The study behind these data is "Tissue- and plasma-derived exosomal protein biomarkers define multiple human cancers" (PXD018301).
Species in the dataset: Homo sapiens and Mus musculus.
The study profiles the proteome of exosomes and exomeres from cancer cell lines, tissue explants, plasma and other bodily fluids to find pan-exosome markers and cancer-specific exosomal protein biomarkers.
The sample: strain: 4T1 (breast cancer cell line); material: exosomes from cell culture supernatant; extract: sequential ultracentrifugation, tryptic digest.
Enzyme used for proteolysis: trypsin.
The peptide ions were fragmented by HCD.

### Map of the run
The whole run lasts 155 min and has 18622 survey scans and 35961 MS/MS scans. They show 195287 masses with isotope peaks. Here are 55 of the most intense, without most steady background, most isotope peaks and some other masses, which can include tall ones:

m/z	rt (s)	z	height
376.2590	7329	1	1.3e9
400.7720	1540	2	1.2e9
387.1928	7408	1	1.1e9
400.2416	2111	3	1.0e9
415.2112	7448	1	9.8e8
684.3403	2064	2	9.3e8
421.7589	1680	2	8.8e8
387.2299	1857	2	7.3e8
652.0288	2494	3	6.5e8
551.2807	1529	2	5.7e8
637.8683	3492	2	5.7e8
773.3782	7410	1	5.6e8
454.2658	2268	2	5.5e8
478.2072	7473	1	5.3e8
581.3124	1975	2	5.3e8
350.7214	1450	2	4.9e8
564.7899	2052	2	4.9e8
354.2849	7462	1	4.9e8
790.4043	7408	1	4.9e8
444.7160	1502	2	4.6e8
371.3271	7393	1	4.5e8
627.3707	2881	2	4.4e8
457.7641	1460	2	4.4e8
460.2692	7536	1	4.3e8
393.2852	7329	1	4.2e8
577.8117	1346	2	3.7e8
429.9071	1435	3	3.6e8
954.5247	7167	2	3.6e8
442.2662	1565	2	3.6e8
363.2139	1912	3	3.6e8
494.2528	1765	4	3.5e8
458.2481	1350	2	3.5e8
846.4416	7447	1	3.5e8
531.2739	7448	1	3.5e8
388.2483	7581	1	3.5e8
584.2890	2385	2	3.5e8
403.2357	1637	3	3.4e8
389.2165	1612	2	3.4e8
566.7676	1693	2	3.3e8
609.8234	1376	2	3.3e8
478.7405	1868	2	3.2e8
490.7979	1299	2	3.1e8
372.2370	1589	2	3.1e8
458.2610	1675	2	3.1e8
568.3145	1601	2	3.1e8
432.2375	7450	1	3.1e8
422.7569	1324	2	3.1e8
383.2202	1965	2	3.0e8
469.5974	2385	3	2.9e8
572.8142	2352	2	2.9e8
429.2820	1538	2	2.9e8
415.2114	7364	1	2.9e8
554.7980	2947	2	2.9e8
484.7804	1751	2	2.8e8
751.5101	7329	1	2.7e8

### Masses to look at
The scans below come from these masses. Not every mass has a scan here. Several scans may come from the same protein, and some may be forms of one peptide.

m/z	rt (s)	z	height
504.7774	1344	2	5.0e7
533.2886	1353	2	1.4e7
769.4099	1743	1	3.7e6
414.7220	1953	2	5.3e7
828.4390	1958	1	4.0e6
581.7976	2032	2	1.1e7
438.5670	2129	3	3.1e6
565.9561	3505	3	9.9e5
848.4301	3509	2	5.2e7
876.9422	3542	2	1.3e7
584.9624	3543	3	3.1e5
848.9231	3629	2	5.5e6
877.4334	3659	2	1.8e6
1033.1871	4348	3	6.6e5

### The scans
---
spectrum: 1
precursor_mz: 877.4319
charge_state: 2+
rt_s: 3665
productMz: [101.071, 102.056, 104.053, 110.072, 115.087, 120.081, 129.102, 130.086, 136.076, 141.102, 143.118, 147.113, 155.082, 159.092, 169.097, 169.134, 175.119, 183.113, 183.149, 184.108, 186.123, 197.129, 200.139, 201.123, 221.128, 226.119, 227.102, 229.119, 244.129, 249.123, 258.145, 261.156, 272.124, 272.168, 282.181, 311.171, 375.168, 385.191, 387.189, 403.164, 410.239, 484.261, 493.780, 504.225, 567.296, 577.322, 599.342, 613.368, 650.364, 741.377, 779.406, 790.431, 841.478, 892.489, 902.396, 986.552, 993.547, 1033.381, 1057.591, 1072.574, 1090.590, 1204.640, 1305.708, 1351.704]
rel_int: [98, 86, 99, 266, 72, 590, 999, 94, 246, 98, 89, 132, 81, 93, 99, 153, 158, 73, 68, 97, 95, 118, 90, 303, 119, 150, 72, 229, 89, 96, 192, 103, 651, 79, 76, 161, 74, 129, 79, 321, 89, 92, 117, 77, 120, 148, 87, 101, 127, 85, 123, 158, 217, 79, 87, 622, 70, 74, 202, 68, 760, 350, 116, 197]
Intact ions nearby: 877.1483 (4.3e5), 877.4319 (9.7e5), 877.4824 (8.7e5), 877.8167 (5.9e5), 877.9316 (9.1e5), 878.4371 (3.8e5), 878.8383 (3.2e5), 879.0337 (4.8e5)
Best hit: [+42.0106]-VNM[+15.9949]FNPTLEAQYIR, probability 85%
Protein: a variant or close relative of Lactadherin (Mfge8, P21956)
Peak identities:
m/z 101.07: immonium Q
m/z 102.06: immonium E
m/z 104.05: immonium M
m/z 120.08: immonium F
m/z 136.08: immonium Y
m/z 175.12: y1+
m/z 375.17: a3+
m/z 403.16: b3+
m/z 650.36: y5+
m/z 779.41: y6+
m/z 892.49: y7+
m/z 993.55: y8+
m/z 1072.57: y9-H2O+
m/z 1090.59: y9+
m/z 1204.64: y10+
m/z 1351.70: y11+

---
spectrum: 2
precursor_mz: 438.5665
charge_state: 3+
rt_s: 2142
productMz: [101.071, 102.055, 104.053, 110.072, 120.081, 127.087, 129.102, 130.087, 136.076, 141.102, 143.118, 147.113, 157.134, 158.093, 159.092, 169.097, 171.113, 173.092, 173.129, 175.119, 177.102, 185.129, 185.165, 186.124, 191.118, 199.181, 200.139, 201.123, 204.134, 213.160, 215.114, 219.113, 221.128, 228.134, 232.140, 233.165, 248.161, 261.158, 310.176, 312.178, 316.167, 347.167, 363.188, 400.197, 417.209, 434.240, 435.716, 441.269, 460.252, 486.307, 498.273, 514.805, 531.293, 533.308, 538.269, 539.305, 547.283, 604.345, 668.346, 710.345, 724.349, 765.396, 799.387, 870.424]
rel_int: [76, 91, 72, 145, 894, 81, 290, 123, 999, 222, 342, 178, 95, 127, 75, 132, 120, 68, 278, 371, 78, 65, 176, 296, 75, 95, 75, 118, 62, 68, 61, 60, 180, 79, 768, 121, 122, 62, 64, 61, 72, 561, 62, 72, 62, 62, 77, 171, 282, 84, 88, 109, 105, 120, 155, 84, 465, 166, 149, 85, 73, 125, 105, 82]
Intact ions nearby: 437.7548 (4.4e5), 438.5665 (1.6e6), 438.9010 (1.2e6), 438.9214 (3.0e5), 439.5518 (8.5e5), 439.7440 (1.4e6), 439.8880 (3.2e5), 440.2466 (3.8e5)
Best hit: [+57.0215]-TFKVAYSLDGR, probability 50%; alternatively TFK[+57.0215]VAYSLDGR, probability 20%
The peaks do not settle the modification site.
Protein: Lactadherin (Mfge8, P21956), if the peptide is right
Peak identities, assuming the first:
m/z 120.08: immonium F
m/z 136.08: immonium Y
m/z 143.12: int. VA-CO
m/z 158.09: y1-NH3+
m/z 171.11: int. VA
m/z 173.13: int. SL-CO
m/z 175.12: y1+
m/z 201.12: int. SL
m/z 215.11: y2-NH3+
m/z 232.14: y2+
m/z 347.17: y3+
m/z 417.21: b3-NH3+
m/z 434.24: b3+
m/z 460.25: y4+
m/z 533.31: b4+
m/z 547.28: y5+
m/z 604.35: b5+
m/z 710.35: y6+

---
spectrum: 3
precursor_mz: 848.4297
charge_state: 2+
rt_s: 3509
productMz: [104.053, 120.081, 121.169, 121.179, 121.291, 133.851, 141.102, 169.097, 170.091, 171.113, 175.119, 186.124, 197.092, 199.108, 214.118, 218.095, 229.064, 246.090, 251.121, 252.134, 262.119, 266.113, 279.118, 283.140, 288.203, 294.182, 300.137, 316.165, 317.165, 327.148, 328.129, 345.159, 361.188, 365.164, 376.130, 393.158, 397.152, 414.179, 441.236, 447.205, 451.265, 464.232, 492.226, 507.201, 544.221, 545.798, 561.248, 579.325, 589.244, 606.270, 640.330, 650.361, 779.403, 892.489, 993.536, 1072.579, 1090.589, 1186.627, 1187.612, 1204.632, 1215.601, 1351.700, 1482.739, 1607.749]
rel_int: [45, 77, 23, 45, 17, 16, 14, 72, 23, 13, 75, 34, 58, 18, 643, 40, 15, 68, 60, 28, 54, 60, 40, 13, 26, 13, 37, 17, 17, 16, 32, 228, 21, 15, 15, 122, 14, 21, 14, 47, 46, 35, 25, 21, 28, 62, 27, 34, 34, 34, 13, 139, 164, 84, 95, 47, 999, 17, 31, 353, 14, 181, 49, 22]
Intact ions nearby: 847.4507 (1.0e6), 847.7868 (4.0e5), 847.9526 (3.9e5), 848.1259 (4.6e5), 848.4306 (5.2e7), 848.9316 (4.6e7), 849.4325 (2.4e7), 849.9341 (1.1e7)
Compared with scan 1, this peptide measures about 58.00 Da lighter. Shared peaks include that scan's y1+, y5+, y6+, y7+, y8+, y9+, y10+ and y11+. Shifted by that mass: scan 1's b3+ to 345.16.
Best hit: VNMFNPTLEAQYIR, probability 99%
Protein: a variant or close relative of Lactadherin (Mfge8, P21956)
Peak identities:
m/z 104.05: immonium M
m/z 120.08: immonium F
m/z 171.11: int. PT-CO
m/z 175.12: y1+
m/z 186.12: a2+
m/z 197.09: b2-NH3+
m/z 199.11: int. PT
m/z 214.12: b2+
m/z 218.10: int. NM-CO
m/z 246.09: int. NM
m/z 251.12: int. MF-CO
m/z 262.12: int. FN
m/z 279.12: int. MF
m/z 288.20: y2+
m/z 317.17: a3+
m/z 327.15: b3-H2O+
m/z 328.13: b3-NH3+
m/z 345.16: b3+
m/z 393.16: int. NMF
m/z 441.24: int. PTLE
m/z 451.27: y3+
m/z 464.23: a4+
m/z 492.23: b4+
m/z 507.20: int. NMFN
m/z 545.80: y9++
m/z 579.33: y4+
m/z 589.24: b5-NH3+
m/z 606.27: b5+
m/z 640.33: int. PTLEAQ
m/z 650.36: y5+
m/z 779.40: y6+
m/z 892.49: y7+
m/z 993.54: y8+
m/z 1072.58: y9-H2O+
m/z 1090.59: y9+
m/z 1186.63: y10-H2O+
m/z 1187.61: y10-NH3+
m/z 1204.63: y10+
m/z 1351.70: y11+
m/z 1482.74: y12+

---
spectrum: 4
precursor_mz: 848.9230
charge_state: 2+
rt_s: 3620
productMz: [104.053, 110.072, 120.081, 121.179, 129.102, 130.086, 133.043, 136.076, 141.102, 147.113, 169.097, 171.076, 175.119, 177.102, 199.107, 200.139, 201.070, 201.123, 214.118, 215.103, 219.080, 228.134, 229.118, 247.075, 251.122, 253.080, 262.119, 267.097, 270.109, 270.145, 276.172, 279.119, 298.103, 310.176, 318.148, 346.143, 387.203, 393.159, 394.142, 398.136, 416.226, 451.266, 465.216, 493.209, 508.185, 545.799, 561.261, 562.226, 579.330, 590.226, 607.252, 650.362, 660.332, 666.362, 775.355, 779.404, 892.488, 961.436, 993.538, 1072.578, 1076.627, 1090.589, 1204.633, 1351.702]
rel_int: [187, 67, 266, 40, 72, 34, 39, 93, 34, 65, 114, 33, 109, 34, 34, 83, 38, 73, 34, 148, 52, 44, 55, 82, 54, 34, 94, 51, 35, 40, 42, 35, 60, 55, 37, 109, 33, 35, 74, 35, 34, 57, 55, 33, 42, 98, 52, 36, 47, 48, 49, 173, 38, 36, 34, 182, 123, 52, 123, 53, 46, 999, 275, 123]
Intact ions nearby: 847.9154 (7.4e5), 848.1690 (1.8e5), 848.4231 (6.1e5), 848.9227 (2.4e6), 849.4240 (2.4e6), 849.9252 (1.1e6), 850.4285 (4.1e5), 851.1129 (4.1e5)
Relative to scan 3, this peptide measures about 0.99 Da heavier. Shared peaks include scan 3's y5+, y6+, y7+, y8+, y9+, y9++, y10+ and y11+. Shifted by that mass: scan 3's b2+ to 215.10, b3+ to 346.14, b4+ to 493.21, b5+ to 607.25.
Best hit: VN[+0.9840]MFNPTLEAQYIR, probability 98%
Protein: a variant or close relative of Lactadherin (Mfge8, P21956)
Peak identities:
m/z 104.05: immonium M
m/z 120.08: immonium F
m/z 136.08: immonium Y
m/z 175.12: y1+
m/z 199.11: int. PT
m/z 215.10: b2+
m/z 219.08: int. N[+0.9840]M-CO
m/z 247.08: int. N[+0.9840]M
m/z 251.12: int. MF-CO
m/z 262.12: int. FN
m/z 279.12: int. MF
m/z 318.15: a3+
m/z 346.14: b3+
m/z 393.16: int. MFN
m/z 394.14: int. N[+0.9840]MF
m/z 451.27: y3+
m/z 465.22: a4+
m/z 493.21: b4+
m/z 508.19: int. N[+0.9840]MFN
m/z 545.80: y9++
m/z 579.33: y4+
m/z 590.23: b5-NH3+
m/z 607.25: b5+
m/z 650.36: y5+
m/z 779.40: y6+
m/z 892.49: y7+
m/z 993.54: y8+
m/z 1072.58: y9-H2O+
m/z 1090.59: y9+
m/z 1204.63: y10+
m/z 1351.70: y11+

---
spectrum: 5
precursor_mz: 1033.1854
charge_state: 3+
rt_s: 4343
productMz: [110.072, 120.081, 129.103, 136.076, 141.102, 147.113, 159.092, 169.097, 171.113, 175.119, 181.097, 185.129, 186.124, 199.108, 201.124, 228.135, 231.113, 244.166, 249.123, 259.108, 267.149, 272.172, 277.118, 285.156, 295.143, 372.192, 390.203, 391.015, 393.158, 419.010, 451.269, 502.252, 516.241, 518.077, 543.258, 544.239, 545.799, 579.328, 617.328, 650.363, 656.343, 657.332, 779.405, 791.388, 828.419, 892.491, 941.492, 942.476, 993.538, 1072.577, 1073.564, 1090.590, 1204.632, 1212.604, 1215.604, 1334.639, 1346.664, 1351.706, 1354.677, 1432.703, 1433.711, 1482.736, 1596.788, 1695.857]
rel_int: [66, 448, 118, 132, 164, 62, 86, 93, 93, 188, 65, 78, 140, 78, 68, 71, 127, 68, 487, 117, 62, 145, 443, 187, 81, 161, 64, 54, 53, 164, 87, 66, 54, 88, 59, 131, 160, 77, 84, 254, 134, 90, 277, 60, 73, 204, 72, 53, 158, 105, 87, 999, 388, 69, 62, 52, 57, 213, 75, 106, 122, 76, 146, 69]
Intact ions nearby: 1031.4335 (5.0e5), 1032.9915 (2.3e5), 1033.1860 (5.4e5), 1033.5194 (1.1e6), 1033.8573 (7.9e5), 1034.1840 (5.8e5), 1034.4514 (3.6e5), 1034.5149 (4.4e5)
Best hit: EFLGNLDNNSLK[+57.0215]VNMFNPTLEAQYIR, probability 45%; alternatively EFLGNLD[+57.0215]NNSLKVNMFNPTLEAQYIR, probability 25%
The peaks do not settle the modification site.
Protein: a variant or close relative of Lactadherin (Mfge8, P21956), if the peptide is right
Peak identities, assuming the first:
m/z 120.08: immonium F
m/z 136.08: immonium Y
m/z 171.11: int. LG
m/z 175.12: y1+
m/z 181.10: int. PT-H2O
m/z 199.11: int. PT
m/z 201.12: int. SL
m/z 228.14: int. NL
m/z 249.12: a2+
m/z 259.11: b2-H2O+
m/z 277.12: b2+
m/z 285.16: int. LGN
m/z 372.19: b3-H2O+
m/z 390.20: b3+
m/z 393.16: int. NMF
m/z 451.27: y3+
m/z 543.26: b5-H2O+
m/z 544.24: b5-NH3+
m/z 545.80: y9++
m/z 579.33: y4+
m/z 650.36: y5+
m/z 656.34: b6-H2O+
m/z 779.41: y6+
m/z 892.49: y7+
m/z 993.54: y8+
m/z 1072.58: y9-H2O+
m/z 1073.56: y9-NH3+
m/z 1090.59: y9+
m/z 1204.63: y10+
m/z 1212.60: y20++
m/z 1215.60: b21-H2O++
m/z 1351.71: y11+
m/z 1354.68: y23++
m/z 1482.74: y12+
m/z 1596.79: y13+
m/z 1695.86: y14+

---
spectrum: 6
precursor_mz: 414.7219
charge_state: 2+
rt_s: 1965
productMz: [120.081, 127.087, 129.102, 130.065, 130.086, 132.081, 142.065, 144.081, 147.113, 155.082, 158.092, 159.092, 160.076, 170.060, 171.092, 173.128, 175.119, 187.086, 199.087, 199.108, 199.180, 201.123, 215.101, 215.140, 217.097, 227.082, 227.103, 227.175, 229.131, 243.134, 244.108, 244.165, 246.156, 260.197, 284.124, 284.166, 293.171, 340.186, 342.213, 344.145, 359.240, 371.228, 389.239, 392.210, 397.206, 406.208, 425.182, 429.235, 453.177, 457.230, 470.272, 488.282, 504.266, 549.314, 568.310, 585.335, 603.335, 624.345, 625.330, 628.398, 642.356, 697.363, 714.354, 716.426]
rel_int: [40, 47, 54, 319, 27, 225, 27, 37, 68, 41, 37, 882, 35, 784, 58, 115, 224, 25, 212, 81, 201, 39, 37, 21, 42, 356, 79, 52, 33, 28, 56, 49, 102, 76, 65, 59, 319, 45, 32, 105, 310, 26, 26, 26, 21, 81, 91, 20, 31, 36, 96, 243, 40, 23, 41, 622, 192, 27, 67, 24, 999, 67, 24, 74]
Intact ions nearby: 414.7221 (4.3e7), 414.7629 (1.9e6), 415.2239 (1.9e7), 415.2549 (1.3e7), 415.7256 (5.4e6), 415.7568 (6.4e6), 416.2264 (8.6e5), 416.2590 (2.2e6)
Best hit: WGPELAR, probability 99%
Protein: Lactadherin (Mfge8, P21956)
Peak identities:
m/z 127.09: int. GP-CO
m/z 155.08: int. GP
m/z 158.09: y1-NH3+
m/z 159.09: immonium W
m/z 175.12: y1+
m/z 199.11: int. PE-CO
m/z 215.14: int. EL-CO
m/z 227.10: int. PE
m/z 229.13: y2-NH3+
m/z 243.13: int. EL
m/z 244.11: b2+
m/z 246.16: y2+
m/z 284.12: int. GPE
m/z 284.17: y5-H2O++
m/z 293.17: y5++
m/z 340.19: int. PEL
m/z 342.21: y3-NH3+
m/z 359.24: y3+
m/z 397.21: int. GPEL
m/z 406.21: prec-NH3++
m/z 470.27: y4-H2O+
m/z 488.28: y4+
m/z 568.31: y5-NH3+
m/z 585.34: y5+
m/z 624.35: y6-H2O+
m/z 625.33: y6-NH3+
m/z 642.36: y6+

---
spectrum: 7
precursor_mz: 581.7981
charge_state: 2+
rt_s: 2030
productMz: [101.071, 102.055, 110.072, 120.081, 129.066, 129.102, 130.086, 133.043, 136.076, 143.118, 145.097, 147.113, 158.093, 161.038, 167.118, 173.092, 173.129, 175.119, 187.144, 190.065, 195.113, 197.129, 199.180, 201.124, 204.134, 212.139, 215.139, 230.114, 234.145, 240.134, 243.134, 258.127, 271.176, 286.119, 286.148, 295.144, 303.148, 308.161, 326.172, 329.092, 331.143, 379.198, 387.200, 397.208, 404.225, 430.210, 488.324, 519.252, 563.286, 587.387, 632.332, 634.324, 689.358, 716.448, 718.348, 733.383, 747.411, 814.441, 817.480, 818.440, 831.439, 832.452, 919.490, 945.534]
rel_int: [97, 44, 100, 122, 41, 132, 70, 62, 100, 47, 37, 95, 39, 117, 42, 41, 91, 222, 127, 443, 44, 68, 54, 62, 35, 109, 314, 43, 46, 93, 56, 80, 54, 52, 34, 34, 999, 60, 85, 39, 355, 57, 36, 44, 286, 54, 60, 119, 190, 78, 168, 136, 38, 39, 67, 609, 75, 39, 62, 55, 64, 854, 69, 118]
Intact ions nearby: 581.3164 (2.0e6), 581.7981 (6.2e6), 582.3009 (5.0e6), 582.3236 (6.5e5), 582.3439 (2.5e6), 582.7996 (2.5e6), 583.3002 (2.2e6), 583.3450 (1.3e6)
Best hit: [+57.0215]-C[+57.0215]LVTLDTQR, probability 70%
Protein: Lactadherin (Mfge8, P21956), if the peptide is right
Peak identities:
m/z 101.07: immonium Q
m/z 133.04: immonium C(cam)
m/z 158.09: y1-NH3+
m/z 173.13: int. VT-CO
m/z 175.12: y1+
m/z 187.14: int. TL-CO
m/z 190.07: a1+
m/z 197.13: int. TL-H2O
m/z 201.12: int. VT
m/z 215.14: int. TL
m/z 230.11: int. TQ
m/z 286.15: y2-NH3+
m/z 303.15: a2+
m/z 308.16: y5-NH3++
m/z 331.14: b2+
m/z 387.20: y3-NH3+
m/z 404.23: y3+
m/z 430.21: b3+
m/z 519.25: y4+
m/z 632.33: y5+
m/z 733.38: y6+
m/z 814.44: y7-H2O+
m/z 832.45: y7+
m/z 945.53: y8+

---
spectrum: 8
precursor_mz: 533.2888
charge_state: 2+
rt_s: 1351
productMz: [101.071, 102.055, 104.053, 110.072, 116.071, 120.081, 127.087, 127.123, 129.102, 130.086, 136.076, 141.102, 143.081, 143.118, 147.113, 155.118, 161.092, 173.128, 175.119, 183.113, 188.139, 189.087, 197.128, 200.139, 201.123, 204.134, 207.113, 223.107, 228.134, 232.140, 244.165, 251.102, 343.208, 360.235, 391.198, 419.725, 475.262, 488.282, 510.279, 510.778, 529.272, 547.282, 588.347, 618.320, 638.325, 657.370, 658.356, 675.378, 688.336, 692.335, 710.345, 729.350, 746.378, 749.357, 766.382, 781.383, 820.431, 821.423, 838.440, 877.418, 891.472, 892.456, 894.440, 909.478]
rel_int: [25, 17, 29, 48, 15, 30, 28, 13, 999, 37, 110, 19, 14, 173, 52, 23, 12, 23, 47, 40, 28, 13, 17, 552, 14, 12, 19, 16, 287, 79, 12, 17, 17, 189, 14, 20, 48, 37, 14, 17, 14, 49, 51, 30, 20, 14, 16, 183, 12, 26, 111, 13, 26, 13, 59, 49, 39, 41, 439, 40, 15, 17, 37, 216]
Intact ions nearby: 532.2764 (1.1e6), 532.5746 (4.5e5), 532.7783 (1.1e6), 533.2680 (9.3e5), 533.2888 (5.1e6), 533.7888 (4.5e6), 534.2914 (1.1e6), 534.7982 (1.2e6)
Best hit: [+57.0215]-VAYSLDGRK, probability 80%
Protein: Lactadherin (Mfge8, P21956), if the peptide is right
Peak identities:
m/z 129.10: a1+
m/z 130.09: y1-NH3+
m/z 136.08: immonium Y
m/z 147.11: y1+
m/z 173.13: int. SL-CO
m/z 183.11: int. SL-H2O
m/z 200.14: a2+
m/z 201.12: int. SL
m/z 223.11: int. YS-CO
m/z 228.13: b2+
m/z 251.10: int. YS
m/z 343.21: y3-NH3+
m/z 360.24: y3+
m/z 391.20: b3+
m/z 419.73: y7++
m/z 475.26: y4+
m/z 588.35: y5+
m/z 657.37: y6-H2O+
m/z 658.36: y6-NH3+
m/z 675.38: y6+
m/z 688.34: b6-H2O+
m/z 820.43: y7-H2O+
m/z 838.44: y7+
m/z 891.47: y8-H2O+
m/z 892.46: y8-NH3+
m/z 909.48: y8+

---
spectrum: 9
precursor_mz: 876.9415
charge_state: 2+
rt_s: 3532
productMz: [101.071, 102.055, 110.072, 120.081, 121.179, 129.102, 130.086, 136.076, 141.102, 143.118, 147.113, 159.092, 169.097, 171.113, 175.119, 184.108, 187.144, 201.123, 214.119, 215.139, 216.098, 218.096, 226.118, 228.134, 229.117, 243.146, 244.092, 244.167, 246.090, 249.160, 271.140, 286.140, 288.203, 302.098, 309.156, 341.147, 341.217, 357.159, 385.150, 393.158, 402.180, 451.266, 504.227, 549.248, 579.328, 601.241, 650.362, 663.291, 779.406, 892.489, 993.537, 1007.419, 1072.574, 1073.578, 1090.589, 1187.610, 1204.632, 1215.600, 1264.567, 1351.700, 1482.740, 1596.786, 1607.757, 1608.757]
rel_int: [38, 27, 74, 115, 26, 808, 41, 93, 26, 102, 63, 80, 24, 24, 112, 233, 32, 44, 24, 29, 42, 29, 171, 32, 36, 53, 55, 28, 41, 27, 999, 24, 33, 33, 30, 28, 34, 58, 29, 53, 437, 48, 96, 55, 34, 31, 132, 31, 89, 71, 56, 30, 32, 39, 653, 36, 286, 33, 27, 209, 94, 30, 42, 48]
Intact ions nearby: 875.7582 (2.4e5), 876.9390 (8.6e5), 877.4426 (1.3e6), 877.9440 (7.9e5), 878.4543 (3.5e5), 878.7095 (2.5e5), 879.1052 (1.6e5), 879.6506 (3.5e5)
Relative to scan 3, this peptide measures about 57.02 Da heavier. Shared peaks include that scan's y5+, y6+, y7+, y8+, y9+, y10+, y11+ and y12+. Shifted by that mass: scan 3's b2+ to 271.14, b3+ to 402.18, b4+ to 549.25, b5+ to 663.29.
Best hit: [+57.0215]-VNMFNPTLEAQYIR, probability 90%
Protein: a variant or close relative of Lactadherin (Mfge8, P21956)
Peak identities:
m/z 101.07: immonium Q
m/z 102.06: immonium E
m/z 120.08: immonium F
m/z 129.10: a1+
m/z 136.08: immonium Y
m/z 175.12: y1+
m/z 187.14: int. TL-CO
m/z 215.14: int. TL
m/z 218.10: int. NM-CO
m/z 243.15: a2+
m/z 246.09: int. NM
m/z 271.14: b2+
m/z 288.20: y2+
m/z 385.15: b3-NH3+
m/z 393.16: int. NMF
m/z 402.18: b3+
m/z 451.27: y3+
m/z 549.25: b4+
m/z 579.33: y4+
m/z 650.36: y5+
m/z 663.29: b5+
m/z 779.41: y6+
m/z 892.49: y7+
m/z 993.54: y8+
m/z 1072.57: y9-H2O+
m/z 1073.58: y9-H2O+ isotope
m/z 1090.59: y9+
m/z 1187.61: y10-NH3+
m/z 1204.63: y10+
m/z 1351.70: y11+
m/z 1482.74: y12+
m/z 1596.79: y13+

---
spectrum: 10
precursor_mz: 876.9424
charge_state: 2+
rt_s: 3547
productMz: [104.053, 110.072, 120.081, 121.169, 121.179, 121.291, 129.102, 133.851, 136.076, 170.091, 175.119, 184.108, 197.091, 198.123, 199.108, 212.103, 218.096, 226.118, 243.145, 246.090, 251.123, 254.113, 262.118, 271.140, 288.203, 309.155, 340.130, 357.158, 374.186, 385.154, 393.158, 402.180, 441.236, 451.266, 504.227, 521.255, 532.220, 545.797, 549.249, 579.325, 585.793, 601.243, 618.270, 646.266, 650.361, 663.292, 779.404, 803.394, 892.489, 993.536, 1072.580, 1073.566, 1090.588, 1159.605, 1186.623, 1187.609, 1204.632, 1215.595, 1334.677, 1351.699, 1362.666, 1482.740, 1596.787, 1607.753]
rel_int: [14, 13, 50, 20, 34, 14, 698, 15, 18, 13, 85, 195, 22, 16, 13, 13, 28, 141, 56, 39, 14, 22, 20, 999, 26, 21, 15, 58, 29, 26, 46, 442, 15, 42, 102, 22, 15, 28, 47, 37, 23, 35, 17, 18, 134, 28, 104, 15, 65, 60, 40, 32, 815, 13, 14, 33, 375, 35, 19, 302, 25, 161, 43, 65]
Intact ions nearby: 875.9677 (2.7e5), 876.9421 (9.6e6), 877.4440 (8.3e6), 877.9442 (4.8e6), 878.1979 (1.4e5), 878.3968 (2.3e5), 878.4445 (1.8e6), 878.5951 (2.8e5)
Same precursor as scan 9 and at about the same time. Shared peaks include that scan's y6+, y7+, y8+, y9+, y10+, y11+, y12+ and y13+.
Best hit: [+57.0215]-VNMFNPTLEAQYIR, probability 70%
Protein: a variant or close relative of Lactadherin (Mfge8, P21956), if the peptide is right
Peak identities:
m/z 104.05: immonium M
m/z 120.08: immonium F
m/z 129.10: a1+
m/z 136.08: immonium Y
m/z 175.12: y1+
m/z 184.11: int. NP-CO
m/z 199.11: int. PT
m/z 212.10: int. NP
m/z 218.10: int. NM-CO
m/z 243.15: a2+
m/z 246.09: int. NM
m/z 254.11: b2-NH3+
m/z 262.12: int. FN
m/z 271.14: b2+
m/z 288.20: y2+
m/z 374.19: a3+
m/z 385.15: b3-NH3+
m/z 393.16: int. NMF
m/z 402.18: b3+
m/z 441.24: int. PTLE
m/z 451.27: y3+
m/z 521.26: a4+
m/z 532.22: b4-NH3+
m/z 545.80: y9++
m/z 549.25: b4+
m/z 579.33: y4+
m/z 646.27: b5-NH3+
m/z 650.36: y5+
m/z 663.29: b5+
m/z 779.40: y6+
m/z 892.49: y7+
m/z 993.54: y8+
m/z 1072.58: y9-H2O+
m/z 1073.57: y9-NH3+
m/z 1090.59: y9+
m/z 1186.62: y10-H2O+
m/z 1187.61: y10-NH3+
m/z 1204.63: y10+
m/z 1334.68: y11-NH3+
m/z 1351.70: y11+
m/z 1482.74: y12+
m/z 1596.79: y13+

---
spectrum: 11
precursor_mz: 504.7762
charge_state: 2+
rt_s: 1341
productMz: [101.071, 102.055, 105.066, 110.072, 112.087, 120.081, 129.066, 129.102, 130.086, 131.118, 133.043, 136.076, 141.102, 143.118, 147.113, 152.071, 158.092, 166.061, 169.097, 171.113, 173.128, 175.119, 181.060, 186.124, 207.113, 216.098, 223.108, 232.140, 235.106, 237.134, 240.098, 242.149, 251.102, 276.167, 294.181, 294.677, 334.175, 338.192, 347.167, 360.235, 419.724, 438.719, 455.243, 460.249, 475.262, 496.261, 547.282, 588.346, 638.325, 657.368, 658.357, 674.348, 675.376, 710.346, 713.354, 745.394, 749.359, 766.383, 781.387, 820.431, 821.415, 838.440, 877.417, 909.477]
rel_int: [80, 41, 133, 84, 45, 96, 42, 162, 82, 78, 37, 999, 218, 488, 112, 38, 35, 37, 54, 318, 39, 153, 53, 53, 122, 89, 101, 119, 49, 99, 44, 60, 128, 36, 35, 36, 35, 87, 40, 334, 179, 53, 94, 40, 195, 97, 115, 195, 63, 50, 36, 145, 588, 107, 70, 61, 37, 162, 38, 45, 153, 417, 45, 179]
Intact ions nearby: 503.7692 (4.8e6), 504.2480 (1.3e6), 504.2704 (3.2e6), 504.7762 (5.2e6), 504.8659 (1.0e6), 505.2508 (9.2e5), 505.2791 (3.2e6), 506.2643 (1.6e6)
Best hit: VAYSLDGRK, probability 99%
Protein: Lactadherin (Mfge8, P21956)
Peak identities:
m/z 112.09: immonium R-NH3
m/z 129.10: y1-H2O+
m/z 130.09: y1-NH3+
m/z 136.08: immonium Y
m/z 143.12: a2+
m/z 147.11: y1+
m/z 171.11: b2+
m/z 207.11: int. AY-CO
m/z 223.11: int. YS-CO
m/z 235.11: int. AY
m/z 251.10: int. YS
m/z 294.68: y5++
m/z 334.18: b3+
m/z 338.19: y6++
m/z 360.24: y3+
m/z 419.72: y7++
m/z 455.24: y8++
m/z 475.26: y4+
m/z 496.26: prec-NH3++
m/z 588.35: y5+
m/z 657.37: y6-H2O+
m/z 658.36: y6-NH3+
m/z 675.38: y6+
m/z 820.43: y7-H2O+
m/z 821.42: y7-NH3+
m/z 838.44: y7+
m/z 909.48: y8+

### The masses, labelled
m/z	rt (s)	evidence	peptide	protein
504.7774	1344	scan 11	VAYSLDGRK	Mfge8
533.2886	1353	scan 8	[+57.0215]-VAYSLDGRK (uncertain)	Mfge8, if the peptide is right
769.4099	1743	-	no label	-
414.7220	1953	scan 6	WGPELAR	Mfge8
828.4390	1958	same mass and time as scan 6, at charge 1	WGPELAR	Mfge8
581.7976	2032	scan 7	[+57.0215]-C[+57.0215]LVTLDTQR (uncertain)	Mfge8, if the peptide is right
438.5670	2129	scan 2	[+57.0215]-TFKVAYSLDGR (uncertain)	Mfge8, if the peptide is right
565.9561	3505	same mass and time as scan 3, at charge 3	VNMFNPTLEAQYIR	a variant or close relative of Mfge8
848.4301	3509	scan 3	VNMFNPTLEAQYIR	a variant or close relative of Mfge8
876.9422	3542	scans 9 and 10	[+57.0215]-VNMFNPTLEAQYIR	a variant or close relative of Mfge8
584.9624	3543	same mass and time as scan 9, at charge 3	[+57.0215]-VNMFNPTLEAQYIR	a variant or close relative of Mfge8
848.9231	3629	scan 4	VN[+0.9840]MFNPTLEAQYIR	a variant or close relative of Mfge8
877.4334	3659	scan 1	[+42.0106]-VNM[+15.9949]FNPTLEAQYIR	a variant or close relative of Mfge8
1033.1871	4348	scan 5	EFLGNLDNNSLK[+57.0215]VNMFNPTLEAQYIR (only a guess)	a variant or close relative of Mfge8, if the peptide is right

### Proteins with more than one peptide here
- Scans 1, 3, 4, 6, 9 and 11: 3 peptides of Lactadherin (Mfge8, P21956) or of its close relatives. Scans 2, 5, 7, 8 and 10 may belong here too.